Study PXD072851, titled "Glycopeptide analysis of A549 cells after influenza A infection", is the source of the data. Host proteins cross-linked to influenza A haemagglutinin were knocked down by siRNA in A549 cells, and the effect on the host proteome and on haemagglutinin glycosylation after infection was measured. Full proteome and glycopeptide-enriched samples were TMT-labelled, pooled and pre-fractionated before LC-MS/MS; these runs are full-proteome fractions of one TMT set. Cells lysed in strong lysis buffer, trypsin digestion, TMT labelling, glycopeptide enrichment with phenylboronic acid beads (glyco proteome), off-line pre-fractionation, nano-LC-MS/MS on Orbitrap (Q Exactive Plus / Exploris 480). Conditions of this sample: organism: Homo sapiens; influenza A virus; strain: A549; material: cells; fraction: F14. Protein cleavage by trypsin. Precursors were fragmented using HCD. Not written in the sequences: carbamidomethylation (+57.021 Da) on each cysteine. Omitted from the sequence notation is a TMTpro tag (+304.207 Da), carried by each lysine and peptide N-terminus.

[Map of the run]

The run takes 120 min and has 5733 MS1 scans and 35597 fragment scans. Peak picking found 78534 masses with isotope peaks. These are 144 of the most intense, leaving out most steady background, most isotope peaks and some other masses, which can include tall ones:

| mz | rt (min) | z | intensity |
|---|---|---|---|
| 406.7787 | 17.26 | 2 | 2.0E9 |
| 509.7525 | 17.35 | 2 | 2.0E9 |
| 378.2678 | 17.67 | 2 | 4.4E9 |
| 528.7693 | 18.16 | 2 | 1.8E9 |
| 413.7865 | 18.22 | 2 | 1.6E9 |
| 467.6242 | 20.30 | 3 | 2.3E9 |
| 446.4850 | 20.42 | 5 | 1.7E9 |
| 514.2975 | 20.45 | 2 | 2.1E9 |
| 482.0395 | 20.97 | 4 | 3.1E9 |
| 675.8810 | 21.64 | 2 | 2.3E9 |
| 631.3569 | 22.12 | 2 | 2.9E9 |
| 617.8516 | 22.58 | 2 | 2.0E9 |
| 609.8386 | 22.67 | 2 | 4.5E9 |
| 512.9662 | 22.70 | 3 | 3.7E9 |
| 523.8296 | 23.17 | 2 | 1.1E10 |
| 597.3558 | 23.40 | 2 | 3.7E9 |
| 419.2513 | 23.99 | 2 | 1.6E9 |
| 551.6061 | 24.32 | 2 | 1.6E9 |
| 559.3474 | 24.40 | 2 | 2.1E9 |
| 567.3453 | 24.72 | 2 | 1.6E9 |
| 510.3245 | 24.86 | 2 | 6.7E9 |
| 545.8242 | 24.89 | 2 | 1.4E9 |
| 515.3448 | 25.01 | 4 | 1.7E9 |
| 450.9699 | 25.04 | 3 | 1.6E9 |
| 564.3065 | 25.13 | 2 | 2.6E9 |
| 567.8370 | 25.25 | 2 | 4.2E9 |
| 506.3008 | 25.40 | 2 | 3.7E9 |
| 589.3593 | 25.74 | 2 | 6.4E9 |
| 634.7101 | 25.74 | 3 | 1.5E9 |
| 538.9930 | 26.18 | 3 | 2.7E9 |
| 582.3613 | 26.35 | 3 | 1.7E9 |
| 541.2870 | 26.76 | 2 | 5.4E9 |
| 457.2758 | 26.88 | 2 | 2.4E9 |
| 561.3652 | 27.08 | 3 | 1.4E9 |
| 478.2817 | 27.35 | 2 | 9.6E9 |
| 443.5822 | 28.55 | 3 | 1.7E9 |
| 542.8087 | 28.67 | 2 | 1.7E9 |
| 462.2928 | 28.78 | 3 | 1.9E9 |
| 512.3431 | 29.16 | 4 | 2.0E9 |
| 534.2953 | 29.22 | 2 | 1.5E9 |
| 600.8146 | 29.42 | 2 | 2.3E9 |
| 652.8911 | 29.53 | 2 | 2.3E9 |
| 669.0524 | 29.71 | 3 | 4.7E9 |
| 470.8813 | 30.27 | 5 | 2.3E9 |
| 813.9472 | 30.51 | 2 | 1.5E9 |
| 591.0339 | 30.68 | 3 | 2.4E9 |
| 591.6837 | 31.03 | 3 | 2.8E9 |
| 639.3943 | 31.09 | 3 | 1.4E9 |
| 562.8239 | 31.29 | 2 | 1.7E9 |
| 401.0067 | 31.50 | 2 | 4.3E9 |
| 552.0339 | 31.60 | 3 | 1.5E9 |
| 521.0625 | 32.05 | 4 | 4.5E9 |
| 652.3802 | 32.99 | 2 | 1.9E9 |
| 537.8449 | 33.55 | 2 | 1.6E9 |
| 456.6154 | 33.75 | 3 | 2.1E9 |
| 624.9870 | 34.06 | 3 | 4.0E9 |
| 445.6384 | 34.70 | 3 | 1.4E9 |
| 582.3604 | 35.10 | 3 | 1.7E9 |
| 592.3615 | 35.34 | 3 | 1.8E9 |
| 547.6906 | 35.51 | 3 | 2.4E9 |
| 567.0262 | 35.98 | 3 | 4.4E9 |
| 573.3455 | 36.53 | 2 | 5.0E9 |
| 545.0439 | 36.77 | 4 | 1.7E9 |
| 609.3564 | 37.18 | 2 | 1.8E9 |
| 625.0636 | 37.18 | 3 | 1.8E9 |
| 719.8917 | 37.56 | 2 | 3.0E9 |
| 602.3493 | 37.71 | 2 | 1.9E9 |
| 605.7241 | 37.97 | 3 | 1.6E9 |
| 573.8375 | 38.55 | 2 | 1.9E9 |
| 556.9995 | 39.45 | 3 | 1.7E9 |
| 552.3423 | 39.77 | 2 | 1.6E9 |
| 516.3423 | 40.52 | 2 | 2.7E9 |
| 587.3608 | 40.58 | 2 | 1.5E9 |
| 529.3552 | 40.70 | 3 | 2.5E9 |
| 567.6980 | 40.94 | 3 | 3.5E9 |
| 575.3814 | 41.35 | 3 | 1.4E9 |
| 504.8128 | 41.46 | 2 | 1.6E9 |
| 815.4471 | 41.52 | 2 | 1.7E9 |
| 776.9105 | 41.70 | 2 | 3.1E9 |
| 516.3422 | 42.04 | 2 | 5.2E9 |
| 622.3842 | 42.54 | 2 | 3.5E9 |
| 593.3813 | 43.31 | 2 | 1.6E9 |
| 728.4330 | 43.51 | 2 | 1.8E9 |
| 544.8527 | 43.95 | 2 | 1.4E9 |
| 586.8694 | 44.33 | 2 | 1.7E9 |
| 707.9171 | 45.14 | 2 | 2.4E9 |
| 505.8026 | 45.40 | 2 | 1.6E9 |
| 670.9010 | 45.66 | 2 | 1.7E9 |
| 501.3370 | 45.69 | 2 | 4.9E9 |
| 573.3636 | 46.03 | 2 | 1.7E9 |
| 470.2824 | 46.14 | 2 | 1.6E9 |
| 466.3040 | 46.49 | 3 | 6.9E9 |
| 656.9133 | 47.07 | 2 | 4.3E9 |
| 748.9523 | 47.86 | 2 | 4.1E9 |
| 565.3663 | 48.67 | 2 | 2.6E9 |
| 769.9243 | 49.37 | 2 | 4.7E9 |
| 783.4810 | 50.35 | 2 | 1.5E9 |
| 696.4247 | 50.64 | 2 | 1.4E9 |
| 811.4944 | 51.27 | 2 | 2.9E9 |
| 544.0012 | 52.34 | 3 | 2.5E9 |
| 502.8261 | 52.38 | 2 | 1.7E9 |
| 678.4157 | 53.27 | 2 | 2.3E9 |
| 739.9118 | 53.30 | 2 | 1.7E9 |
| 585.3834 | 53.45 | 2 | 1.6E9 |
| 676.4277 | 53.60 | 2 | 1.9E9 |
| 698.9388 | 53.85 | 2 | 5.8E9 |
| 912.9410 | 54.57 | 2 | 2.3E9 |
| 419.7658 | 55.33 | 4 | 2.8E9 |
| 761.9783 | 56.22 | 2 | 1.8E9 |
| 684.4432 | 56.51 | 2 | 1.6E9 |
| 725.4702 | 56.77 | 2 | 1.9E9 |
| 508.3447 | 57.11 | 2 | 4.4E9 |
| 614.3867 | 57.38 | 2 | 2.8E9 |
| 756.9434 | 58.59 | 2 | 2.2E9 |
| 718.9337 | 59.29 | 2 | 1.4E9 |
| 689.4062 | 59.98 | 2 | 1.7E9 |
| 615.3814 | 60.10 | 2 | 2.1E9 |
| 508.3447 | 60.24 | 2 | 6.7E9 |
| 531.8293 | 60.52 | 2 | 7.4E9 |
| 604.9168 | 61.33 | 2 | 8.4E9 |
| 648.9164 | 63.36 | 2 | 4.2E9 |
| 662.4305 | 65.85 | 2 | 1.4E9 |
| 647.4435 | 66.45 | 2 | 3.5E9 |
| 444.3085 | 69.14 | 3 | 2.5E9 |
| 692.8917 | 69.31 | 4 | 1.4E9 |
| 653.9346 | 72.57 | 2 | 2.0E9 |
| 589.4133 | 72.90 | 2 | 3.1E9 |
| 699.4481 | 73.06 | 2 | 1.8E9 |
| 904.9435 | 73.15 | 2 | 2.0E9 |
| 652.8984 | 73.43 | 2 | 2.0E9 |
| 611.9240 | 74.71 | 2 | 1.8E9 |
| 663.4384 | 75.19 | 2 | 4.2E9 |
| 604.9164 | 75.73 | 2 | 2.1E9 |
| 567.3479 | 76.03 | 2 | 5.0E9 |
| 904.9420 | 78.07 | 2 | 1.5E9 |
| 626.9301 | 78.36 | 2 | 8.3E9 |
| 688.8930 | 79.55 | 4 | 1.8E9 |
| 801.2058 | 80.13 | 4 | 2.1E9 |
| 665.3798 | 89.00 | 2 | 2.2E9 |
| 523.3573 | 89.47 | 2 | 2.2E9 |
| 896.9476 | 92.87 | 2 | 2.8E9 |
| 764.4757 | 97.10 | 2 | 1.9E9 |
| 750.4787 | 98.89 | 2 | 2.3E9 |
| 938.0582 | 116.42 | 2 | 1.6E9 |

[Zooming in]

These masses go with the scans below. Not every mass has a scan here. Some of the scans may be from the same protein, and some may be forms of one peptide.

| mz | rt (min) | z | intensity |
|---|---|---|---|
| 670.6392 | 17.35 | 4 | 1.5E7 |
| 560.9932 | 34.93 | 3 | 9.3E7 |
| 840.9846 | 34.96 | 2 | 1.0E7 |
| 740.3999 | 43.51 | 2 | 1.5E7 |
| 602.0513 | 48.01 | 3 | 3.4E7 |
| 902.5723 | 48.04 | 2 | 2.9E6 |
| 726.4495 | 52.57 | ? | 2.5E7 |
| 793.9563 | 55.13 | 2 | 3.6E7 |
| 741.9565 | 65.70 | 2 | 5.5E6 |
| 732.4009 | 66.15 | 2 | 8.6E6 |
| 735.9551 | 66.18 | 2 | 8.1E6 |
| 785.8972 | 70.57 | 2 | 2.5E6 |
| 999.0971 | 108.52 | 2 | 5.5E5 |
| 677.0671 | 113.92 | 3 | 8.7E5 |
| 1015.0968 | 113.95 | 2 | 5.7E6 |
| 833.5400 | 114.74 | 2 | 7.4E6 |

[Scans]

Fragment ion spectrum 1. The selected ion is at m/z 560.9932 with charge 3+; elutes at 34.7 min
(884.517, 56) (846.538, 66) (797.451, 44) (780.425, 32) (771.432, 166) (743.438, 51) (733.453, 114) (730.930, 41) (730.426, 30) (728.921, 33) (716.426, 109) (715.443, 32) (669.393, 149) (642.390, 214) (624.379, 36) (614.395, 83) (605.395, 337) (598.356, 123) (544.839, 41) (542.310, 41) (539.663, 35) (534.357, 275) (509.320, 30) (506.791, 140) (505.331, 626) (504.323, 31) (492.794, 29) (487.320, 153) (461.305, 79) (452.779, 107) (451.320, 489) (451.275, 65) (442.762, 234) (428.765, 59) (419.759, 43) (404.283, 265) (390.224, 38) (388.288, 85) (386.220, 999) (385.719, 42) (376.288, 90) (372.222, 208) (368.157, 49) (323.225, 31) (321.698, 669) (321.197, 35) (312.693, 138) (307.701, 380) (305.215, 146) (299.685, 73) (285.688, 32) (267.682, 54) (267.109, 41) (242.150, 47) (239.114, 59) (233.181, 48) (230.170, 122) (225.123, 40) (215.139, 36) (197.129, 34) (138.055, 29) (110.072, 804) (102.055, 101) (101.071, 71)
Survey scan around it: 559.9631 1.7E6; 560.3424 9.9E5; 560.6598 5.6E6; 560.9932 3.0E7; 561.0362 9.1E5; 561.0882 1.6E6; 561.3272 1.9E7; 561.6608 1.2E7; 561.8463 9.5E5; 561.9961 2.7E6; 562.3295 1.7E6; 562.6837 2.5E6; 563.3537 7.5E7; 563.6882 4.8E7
Proposed peptide: VTHELQAM(ox)K 99%
Source protein: 26S proteasome regulatory subunit 6A (PSMC3, P17980)
Marked peaks:
451.320,y1
598.356,y2
299.685,y2^2+
669.393,y3
797.451,y4
404.283,b1
505.331,b2
642.390,b3
321.698,b3^2+
771.432,b4
386.220,b4^2+
884.517,b5
442.762,b5^2+
506.791,b6^2+
542.310,b7^2+
534.357,y2-CH4SO
267.682,y2-CH4SO^2+
605.395,y3-CH4SO
733.453,y4-CH4SO
780.425,y4-NH3
846.538,y5-CH4SO
487.320,b2-H2O
624.379,b3-H2O
312.693,b3-H2O^2+
376.288,a1
614.395,a3
743.438,a4
539.663,precursor-CH4SO^3+
239.114,internal-TH
242.150,internal-LQ
267.109,internal-HE
368.157,internal-THE
101.071,Q immonium
102.055,E immonium
110.072,H immonium
305.215,intact tag

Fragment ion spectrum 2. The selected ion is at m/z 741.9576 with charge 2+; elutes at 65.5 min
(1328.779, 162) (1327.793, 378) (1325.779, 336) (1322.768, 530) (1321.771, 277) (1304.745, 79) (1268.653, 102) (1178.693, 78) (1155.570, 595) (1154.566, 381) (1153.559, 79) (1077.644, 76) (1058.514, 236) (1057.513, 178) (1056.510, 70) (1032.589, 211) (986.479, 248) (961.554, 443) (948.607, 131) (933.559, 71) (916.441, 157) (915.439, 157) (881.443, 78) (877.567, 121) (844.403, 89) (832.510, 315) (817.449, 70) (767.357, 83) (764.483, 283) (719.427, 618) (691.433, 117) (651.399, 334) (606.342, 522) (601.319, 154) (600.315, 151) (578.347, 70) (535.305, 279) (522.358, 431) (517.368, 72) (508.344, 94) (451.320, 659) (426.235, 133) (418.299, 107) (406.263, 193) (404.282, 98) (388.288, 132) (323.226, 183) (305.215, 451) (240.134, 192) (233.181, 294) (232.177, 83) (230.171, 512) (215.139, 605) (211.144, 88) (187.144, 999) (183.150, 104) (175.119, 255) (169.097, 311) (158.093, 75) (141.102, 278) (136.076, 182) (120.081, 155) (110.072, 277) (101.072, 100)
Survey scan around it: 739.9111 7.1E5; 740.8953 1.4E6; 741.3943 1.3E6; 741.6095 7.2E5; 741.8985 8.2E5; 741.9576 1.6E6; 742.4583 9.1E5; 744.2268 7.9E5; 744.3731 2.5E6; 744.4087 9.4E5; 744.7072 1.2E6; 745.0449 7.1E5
Proposed peptide: TEALLEAK 99%
Source protein: Golgin subfamily A member 4 (GOLGA4, Q13439)
Marked peaks:
451.320,y1
522.358,y2
651.399,y3
764.483,y4
877.567,y5
948.607,y6
1077.644,y7
406.263,b1
535.305,b2
606.342,b3
719.427,b4
832.510,b5
961.554,b6
1032.589,b7
578.347,a3
691.433,a4
933.559,a6
305.215,intact tag

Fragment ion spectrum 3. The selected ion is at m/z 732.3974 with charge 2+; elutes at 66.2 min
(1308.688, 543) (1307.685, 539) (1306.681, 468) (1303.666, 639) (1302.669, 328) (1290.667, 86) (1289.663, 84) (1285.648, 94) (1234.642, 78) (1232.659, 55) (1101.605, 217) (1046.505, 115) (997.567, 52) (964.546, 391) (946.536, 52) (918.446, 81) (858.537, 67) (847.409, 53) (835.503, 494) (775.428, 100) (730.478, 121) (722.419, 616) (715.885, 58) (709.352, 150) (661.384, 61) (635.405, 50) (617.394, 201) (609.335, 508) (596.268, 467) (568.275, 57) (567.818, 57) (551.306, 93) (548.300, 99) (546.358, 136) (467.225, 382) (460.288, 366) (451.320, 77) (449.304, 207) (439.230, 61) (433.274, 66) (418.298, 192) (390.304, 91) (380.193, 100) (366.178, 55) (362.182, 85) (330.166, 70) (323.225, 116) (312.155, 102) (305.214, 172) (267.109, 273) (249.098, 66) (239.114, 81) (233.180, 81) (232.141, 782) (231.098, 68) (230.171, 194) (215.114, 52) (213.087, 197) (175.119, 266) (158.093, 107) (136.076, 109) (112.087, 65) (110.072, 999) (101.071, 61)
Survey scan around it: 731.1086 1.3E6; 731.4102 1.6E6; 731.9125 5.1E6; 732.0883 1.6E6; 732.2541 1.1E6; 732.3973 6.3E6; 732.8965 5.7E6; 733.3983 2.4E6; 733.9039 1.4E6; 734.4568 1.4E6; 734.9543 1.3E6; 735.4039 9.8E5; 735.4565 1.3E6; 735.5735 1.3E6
Proposed peptide: LQALQQMDGR 90%
Source protein: Golgin subfamily A member 4 (GOLGA4, Q13439)
Marked peaks:
175.119,y1
232.141,y2
847.409,y7
918.446,y8
1046.505,y9
418.298,b1
546.358,b2
617.394,b3
730.478,b4
858.537,b5
1232.659,b8
158.093,y1-NH3
215.114,y2-NH3
390.304,a1
101.071,Q immonium
112.087,R-NH3 immonium
305.214,intact tag

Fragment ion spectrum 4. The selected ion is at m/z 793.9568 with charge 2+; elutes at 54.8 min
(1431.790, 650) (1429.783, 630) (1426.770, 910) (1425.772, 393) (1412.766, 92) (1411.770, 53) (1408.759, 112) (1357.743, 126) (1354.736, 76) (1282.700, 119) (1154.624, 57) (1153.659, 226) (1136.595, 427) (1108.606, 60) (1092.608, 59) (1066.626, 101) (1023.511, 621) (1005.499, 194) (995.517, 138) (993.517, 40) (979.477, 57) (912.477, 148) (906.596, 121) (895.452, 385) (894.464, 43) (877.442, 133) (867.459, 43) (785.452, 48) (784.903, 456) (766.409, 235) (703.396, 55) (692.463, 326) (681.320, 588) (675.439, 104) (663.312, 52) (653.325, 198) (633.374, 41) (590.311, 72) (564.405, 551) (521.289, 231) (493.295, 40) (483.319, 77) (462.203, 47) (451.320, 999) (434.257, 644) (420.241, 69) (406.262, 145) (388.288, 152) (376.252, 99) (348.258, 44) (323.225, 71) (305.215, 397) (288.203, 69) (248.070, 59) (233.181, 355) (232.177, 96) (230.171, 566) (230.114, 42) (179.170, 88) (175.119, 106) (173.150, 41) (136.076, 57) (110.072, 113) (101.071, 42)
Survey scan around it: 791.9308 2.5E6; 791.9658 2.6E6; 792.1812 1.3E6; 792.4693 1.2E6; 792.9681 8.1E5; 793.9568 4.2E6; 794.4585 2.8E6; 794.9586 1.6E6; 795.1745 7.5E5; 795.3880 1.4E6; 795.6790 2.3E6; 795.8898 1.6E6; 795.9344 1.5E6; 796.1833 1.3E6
Proposed peptide: ESCITQLK 99%
Source protein: Golgin subfamily A member 4 (GOLGA4, Q13439)
Marked peaks:
451.320,y1
564.405,y2
692.463,y3
906.596,y5
1066.626,y6
1153.659,y7
434.257,b1
521.289,b2
681.320,b3
895.452,b5
1023.511,b6
1136.595,b7
675.439,y3-NH3
663.312,b3-H2O
877.442,b5-H2O
1005.499,b6-H2O
406.262,a1
493.295,a2
653.325,a3
867.459,a5
995.517,a6
1108.606,a7
230.114,internal-TQ
248.070,internal-SC
462.203,internal-SCIT
101.071,Q immonium
305.215,intact tag

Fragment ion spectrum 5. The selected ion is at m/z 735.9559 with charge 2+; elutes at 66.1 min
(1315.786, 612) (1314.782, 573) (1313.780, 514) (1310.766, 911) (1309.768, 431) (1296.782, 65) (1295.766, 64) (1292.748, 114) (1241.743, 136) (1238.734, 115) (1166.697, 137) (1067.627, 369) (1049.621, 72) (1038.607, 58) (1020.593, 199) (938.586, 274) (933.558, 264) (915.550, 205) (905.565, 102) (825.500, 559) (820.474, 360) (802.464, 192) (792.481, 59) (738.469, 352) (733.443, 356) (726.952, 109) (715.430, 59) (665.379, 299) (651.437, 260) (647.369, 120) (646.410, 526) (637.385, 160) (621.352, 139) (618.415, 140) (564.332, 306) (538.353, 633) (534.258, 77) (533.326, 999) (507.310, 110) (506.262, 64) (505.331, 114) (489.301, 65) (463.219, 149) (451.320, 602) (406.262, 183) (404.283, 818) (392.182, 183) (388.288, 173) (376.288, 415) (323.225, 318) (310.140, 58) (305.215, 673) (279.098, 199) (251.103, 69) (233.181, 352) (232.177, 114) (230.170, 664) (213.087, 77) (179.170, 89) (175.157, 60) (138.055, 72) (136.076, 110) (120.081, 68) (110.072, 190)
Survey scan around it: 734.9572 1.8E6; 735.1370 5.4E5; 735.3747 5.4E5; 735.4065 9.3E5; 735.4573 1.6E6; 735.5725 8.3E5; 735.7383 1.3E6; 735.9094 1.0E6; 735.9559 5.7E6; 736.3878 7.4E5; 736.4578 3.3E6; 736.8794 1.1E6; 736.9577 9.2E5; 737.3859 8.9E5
Proposed peptide: VEISSLSK 99%
Source protein: Golgin subfamily A member 4 (GOLGA4, Q13439)
Marked peaks:
451.320,y1
538.353,y2
651.437,y3
738.469,y4
825.500,y5
938.586,y6
1067.627,y7
404.283,b1
533.326,b2
646.410,b3
733.443,b4
820.474,b5
933.558,b6
1020.593,b7
1049.621,y7-H2O
715.430,b4-H2O
802.464,b5-H2O
915.550,b6-H2O
376.288,a1
505.331,a2
618.415,a3
792.481,a5
905.565,a6
726.952,precursor-H2O^2+
305.215,intact tag

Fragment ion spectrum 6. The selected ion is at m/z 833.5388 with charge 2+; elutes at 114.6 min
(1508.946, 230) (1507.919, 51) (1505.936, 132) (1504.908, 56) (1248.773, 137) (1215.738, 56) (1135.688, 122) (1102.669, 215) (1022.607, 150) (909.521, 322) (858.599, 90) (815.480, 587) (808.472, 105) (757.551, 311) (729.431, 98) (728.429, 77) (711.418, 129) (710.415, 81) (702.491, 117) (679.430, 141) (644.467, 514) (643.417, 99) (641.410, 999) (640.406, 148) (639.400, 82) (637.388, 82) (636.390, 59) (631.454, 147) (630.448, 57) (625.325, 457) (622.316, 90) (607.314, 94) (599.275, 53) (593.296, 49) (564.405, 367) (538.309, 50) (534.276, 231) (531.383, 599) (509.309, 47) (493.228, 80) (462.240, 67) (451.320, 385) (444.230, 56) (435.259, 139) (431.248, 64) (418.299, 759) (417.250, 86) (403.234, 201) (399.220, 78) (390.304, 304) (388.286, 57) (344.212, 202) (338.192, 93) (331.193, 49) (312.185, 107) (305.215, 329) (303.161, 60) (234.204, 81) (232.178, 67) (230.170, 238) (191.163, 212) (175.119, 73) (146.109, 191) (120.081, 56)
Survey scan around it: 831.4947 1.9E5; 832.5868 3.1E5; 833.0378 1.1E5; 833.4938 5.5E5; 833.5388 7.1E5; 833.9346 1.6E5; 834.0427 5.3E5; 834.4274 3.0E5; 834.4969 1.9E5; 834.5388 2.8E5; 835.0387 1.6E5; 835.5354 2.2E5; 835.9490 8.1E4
Proposed peptide: ILLITEDLK 99%
Source protein: Peptidyl-prolyl cis-trans isomerase D (PPID, Q08752)
Marked peaks:
451.320,y1
564.405,y2
679.430,y3
808.472,y4
909.521,y5
1022.607,y6
1135.688,y7
1248.773,y8
418.299,b1
531.383,b2
644.467,b3
757.551,b4
858.599,b5
1102.669,b7
390.304,a1
305.215,intact tag

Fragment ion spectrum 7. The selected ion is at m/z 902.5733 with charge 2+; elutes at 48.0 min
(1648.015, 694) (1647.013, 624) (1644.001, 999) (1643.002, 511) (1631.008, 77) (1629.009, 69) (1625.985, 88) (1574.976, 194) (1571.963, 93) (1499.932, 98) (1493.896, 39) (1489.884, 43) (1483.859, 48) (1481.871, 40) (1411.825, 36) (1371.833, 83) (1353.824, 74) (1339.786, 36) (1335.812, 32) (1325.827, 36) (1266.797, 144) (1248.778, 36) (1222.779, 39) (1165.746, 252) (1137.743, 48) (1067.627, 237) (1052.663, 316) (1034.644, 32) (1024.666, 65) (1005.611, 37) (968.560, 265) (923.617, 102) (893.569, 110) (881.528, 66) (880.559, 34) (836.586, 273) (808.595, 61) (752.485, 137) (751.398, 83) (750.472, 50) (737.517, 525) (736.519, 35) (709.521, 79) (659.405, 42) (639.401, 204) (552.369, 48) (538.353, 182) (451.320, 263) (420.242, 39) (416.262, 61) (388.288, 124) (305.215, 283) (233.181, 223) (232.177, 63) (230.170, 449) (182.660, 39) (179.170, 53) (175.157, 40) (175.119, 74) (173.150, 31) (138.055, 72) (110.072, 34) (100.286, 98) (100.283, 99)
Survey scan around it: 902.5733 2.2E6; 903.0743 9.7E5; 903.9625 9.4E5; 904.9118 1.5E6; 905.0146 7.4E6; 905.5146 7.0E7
Proposed peptide: KVSELTSK 99%
Source protein: Golgin subfamily A member 4 (GOLGA4, Q13439)
Marked peaks:
451.320,y1
538.353,y2
639.401,y3
752.485,y4
881.528,y5
968.560,y6
1067.627,y7
737.517,b1
836.586,b2
923.617,b3
1052.663,b4
1165.746,b5
1266.797,b6
1353.824,b7
1034.644,b4-H2O
1248.778,b6-H2O
1335.812,b7-H2O
709.521,a1
808.595,a2
1024.666,a4
1137.743,a5
1325.827,a7
893.569,precursor-H2O^2+
305.215,intact tag

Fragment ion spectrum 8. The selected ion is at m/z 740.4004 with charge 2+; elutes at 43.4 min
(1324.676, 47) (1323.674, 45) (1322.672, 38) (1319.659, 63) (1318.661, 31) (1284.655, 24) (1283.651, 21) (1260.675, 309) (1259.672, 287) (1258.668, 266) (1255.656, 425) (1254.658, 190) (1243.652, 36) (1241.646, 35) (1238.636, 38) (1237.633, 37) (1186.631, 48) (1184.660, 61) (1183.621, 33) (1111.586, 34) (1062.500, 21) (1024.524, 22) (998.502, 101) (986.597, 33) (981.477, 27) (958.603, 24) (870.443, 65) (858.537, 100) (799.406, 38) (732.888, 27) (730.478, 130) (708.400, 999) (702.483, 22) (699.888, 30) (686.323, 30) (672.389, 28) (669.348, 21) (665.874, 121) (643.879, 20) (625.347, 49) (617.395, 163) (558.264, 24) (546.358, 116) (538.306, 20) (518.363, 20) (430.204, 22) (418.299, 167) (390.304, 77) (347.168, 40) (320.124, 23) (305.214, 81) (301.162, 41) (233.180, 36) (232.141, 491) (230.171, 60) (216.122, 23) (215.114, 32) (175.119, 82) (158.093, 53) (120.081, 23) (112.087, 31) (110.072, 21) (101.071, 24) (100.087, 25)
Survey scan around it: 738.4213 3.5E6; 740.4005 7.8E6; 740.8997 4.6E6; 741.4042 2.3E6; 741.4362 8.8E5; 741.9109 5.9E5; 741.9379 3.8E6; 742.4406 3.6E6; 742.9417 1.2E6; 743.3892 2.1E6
Relative to scan 3, this peptide measures about 16.01 Da heavier. Recurring here: scan 3's b1, b2, b3, b4, b5, y1 and y2. Shifted by that mass: that scan's y9 to 1062.500.
Proposed peptide: LQALQQM(ox)DGR 99%
Source protein: Golgin subfamily A member 4 (GOLGA4, Q13439)
Marked peaks:
175.119,y1
232.141,y2
347.168,y3
1062.500,y9
418.299,b1
546.358,b2
617.395,b3
730.478,b4
858.537,b5
986.597,b6
158.093,y1-NH3
215.114,y2-NH3
430.204,y4-CH4SO
558.264,y5-CH4SO
686.323,y6-CH4SO
799.406,y7-CH4SO
870.443,y8-CH4SO
998.502,y9-CH4SO
1184.660,b8-CH4SO
390.304,a1
518.363,a2
702.483,a4
958.603,a6
708.400,precursor-CH4SO^2+
101.071,Q immonium
112.087,R-NH3 immonium
305.214,intact tag

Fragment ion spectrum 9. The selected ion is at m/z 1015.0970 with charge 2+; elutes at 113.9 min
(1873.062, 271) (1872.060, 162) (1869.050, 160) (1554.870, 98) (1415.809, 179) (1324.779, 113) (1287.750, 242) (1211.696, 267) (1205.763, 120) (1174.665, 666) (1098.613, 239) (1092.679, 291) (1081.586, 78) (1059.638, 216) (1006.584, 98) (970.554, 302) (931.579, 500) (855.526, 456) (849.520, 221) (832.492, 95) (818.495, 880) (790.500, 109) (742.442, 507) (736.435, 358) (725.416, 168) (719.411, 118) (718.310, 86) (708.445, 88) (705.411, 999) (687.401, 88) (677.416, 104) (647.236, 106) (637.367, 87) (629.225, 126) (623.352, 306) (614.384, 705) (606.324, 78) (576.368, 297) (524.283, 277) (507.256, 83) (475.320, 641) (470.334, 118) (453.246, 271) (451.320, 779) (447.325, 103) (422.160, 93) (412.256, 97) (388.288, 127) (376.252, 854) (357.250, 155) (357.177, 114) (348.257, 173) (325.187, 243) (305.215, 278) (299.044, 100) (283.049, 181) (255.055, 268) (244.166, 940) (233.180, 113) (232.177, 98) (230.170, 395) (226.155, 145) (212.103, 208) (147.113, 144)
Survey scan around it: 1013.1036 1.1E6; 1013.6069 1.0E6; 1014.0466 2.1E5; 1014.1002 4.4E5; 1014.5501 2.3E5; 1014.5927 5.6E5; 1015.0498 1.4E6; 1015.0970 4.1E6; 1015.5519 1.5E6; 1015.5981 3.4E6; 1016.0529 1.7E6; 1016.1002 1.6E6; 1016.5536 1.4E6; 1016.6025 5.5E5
Proposed peptide: AVTEILQDIQYK 99%
Source protein: Carbonic anhydrase-related protein (CA8, P35219)
Marked peaks:
451.320,y1
614.384,y2
742.442,y3
855.526,y4
970.554,y5
1098.613,y6
1211.696,y7
1324.779,y8
1554.870,y10
376.252,b1
475.320,b2
576.368,b3
705.411,b4
818.495,b5
931.579,b6
1059.638,b7
1174.665,b8
1287.750,b9
1415.809,b10
725.416,y3-NH3
1081.586,y6-NH3
687.401,b4-H2O
348.257,a1
447.325,a2
677.416,a4
790.500,a5
1006.584,precursor-NH3^2+
357.177,internal-LQD
305.215,intact tag

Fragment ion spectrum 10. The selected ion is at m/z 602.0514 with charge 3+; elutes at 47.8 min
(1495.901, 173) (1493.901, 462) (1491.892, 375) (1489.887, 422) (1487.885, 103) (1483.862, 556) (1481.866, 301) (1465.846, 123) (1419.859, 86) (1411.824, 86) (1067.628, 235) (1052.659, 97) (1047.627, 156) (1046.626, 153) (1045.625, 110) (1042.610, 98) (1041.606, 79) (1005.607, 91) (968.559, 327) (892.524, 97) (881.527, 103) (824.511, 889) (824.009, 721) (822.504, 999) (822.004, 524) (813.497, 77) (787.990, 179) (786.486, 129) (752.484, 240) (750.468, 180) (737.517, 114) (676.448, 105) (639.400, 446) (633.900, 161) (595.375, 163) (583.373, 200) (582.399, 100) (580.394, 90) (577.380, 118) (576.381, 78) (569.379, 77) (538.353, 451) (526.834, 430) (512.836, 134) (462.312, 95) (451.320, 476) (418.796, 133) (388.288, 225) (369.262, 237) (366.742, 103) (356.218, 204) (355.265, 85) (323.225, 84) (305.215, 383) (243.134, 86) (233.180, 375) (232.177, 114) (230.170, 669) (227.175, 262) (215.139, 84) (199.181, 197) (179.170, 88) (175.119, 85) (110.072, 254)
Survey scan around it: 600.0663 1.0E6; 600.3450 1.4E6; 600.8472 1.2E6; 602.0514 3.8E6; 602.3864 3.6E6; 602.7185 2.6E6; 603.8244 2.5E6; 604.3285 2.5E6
The same neutral mass as scan 7, at another charge and at about the same time. Shared peaks include scan 7's b4, y1, y2, y3, y4, y5, y6 and y7.
Proposed peptide: KVSELTSK 99%
Source protein: Golgin subfamily A member 4 (GOLGA4, Q13439)
Marked peaks:
451.320,y1
538.353,y2
639.400,y3
752.484,y4
881.527,y5
968.559,y6
1067.628,y7
737.517,b1
369.262,b1^2+
418.796,b2^2+
462.312,b3^2+
1052.659,b4
526.834,b4^2+
583.373,b5^2+
633.900,b6^2+
305.215,intact tag

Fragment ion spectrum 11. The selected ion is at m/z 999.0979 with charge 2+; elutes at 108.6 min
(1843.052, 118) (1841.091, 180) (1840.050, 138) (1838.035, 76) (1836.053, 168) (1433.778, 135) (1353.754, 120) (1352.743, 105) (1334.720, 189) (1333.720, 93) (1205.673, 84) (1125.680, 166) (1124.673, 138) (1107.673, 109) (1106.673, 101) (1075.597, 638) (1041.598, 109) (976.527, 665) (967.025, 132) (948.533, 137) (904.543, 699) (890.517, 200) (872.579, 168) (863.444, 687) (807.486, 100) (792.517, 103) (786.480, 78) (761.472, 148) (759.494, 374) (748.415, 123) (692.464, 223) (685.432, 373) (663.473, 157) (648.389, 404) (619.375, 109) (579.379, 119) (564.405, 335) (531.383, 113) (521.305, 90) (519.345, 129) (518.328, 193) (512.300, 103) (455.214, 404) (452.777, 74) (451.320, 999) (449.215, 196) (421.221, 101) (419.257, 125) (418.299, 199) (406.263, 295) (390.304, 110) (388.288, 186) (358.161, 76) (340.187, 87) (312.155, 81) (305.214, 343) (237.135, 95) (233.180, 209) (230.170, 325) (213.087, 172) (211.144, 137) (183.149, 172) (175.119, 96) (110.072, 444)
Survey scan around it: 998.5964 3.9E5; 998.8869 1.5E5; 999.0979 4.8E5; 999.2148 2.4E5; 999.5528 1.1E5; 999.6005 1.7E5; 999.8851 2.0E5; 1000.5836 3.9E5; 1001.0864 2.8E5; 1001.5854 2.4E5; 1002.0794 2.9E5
Proposed peptide: TIEIESLNEVLK via the M+1 peak 95%; alternatively TIEIESLN(deam)EVLK 5%
The extra dalton could be deamidation or an isotope peak.
Source protein: Golgin subfamily A member 4 (GOLGA4, Q13439)
Marked peaks (first sequence):
451.320,y1
564.405,y2
663.473,y3
792.517,y4
1106.673,y7
406.263,b1
519.345,b2
648.389,b3
761.472,b4
890.517,b5
1333.720,b9
305.214,intact tag
1107.673,y7 M+1
1334.720,b9 M+1

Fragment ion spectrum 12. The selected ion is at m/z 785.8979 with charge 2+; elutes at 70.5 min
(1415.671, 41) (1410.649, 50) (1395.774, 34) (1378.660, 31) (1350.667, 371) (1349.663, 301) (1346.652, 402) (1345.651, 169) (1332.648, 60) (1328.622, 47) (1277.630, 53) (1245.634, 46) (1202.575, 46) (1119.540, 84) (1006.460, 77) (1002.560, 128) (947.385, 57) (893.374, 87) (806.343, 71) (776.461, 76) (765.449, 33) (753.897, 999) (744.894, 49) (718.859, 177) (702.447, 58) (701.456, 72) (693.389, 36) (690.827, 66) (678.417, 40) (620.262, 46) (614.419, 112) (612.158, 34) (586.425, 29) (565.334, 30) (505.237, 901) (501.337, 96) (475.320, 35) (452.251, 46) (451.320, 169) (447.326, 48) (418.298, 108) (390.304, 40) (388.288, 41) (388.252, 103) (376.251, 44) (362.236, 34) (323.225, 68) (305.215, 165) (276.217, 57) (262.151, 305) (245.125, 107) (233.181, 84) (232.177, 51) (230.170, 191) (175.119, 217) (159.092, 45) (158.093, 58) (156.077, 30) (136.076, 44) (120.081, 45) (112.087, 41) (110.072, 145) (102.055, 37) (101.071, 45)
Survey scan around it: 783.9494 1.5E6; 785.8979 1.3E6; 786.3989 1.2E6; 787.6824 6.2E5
Proposed peptide: M(ox)LLSWDGGESR 99%
Source protein: Protein FAM91A1 (FAM91A1, Q658Y4)
Marked peaks:
175.119,y1
262.151,y2
505.237,y5
620.262,y6
806.343,y7
893.374,y8
1006.460,y9
1119.540,y10
452.251,b1
565.334,b2
678.417,b3
765.449,b4
158.093,y1-NH3
245.125,y2-NH3
501.337,b2-CH4SO
614.419,b3-CH4SO
701.456,b4-CH4SO
1002.560,b6-CH4SO
1378.660,b10-H2O
753.897,precursor-CH4SO^2+
102.055,E immonium
112.087,R-NH3 immonium
159.092,W immonium
305.215,intact tag

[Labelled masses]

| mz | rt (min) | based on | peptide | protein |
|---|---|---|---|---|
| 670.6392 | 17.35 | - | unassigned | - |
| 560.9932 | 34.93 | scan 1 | VTHELQAM(ox)K | PSMC3 |
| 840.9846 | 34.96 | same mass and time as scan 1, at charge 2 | VTHELQAM(ox)K | PSMC3 |
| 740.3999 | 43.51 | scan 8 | LQALQQM(ox)DGR | GOLGA4 |
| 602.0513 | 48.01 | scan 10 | KVSELTSK | GOLGA4 |
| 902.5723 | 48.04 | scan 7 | KVSELTSK | GOLGA4 |
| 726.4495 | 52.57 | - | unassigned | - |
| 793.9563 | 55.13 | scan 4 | ESCITQLK | GOLGA4 |
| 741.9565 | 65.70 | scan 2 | TEALLEAK | GOLGA4 |
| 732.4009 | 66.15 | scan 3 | LQALQQMDGR | GOLGA4 |
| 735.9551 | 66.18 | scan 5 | VEISSLSK | GOLGA4 |
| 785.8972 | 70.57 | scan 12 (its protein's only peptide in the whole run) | M(ox)LLSWDGGESR | FAM91A1 (rests on one peptide) |
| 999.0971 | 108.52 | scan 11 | TIEIESLNEVLK via the M+1 peak | GOLGA4 |
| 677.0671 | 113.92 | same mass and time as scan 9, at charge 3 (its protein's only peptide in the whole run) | AVTEILQDIQYK | CA8 (rests on one peptide) |
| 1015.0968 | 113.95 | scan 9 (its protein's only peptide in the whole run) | AVTEILQDIQYK | CA8 (rests on one peptide) |
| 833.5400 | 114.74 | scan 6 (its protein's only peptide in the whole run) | ILLITEDLK | PPID (rests on one peptide) |

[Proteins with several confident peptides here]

- Scans 2, 3, 4, 5, 7, 8, 10 and 11: 6 peptides of Golgin subfamily A member 4 (GOLGA4, Q13439). These scans cover residues 1170-1177, 1224-1231, 1338-1345, 1367-1374, 1538-1549 and 1884-1893 of its 2230 residues.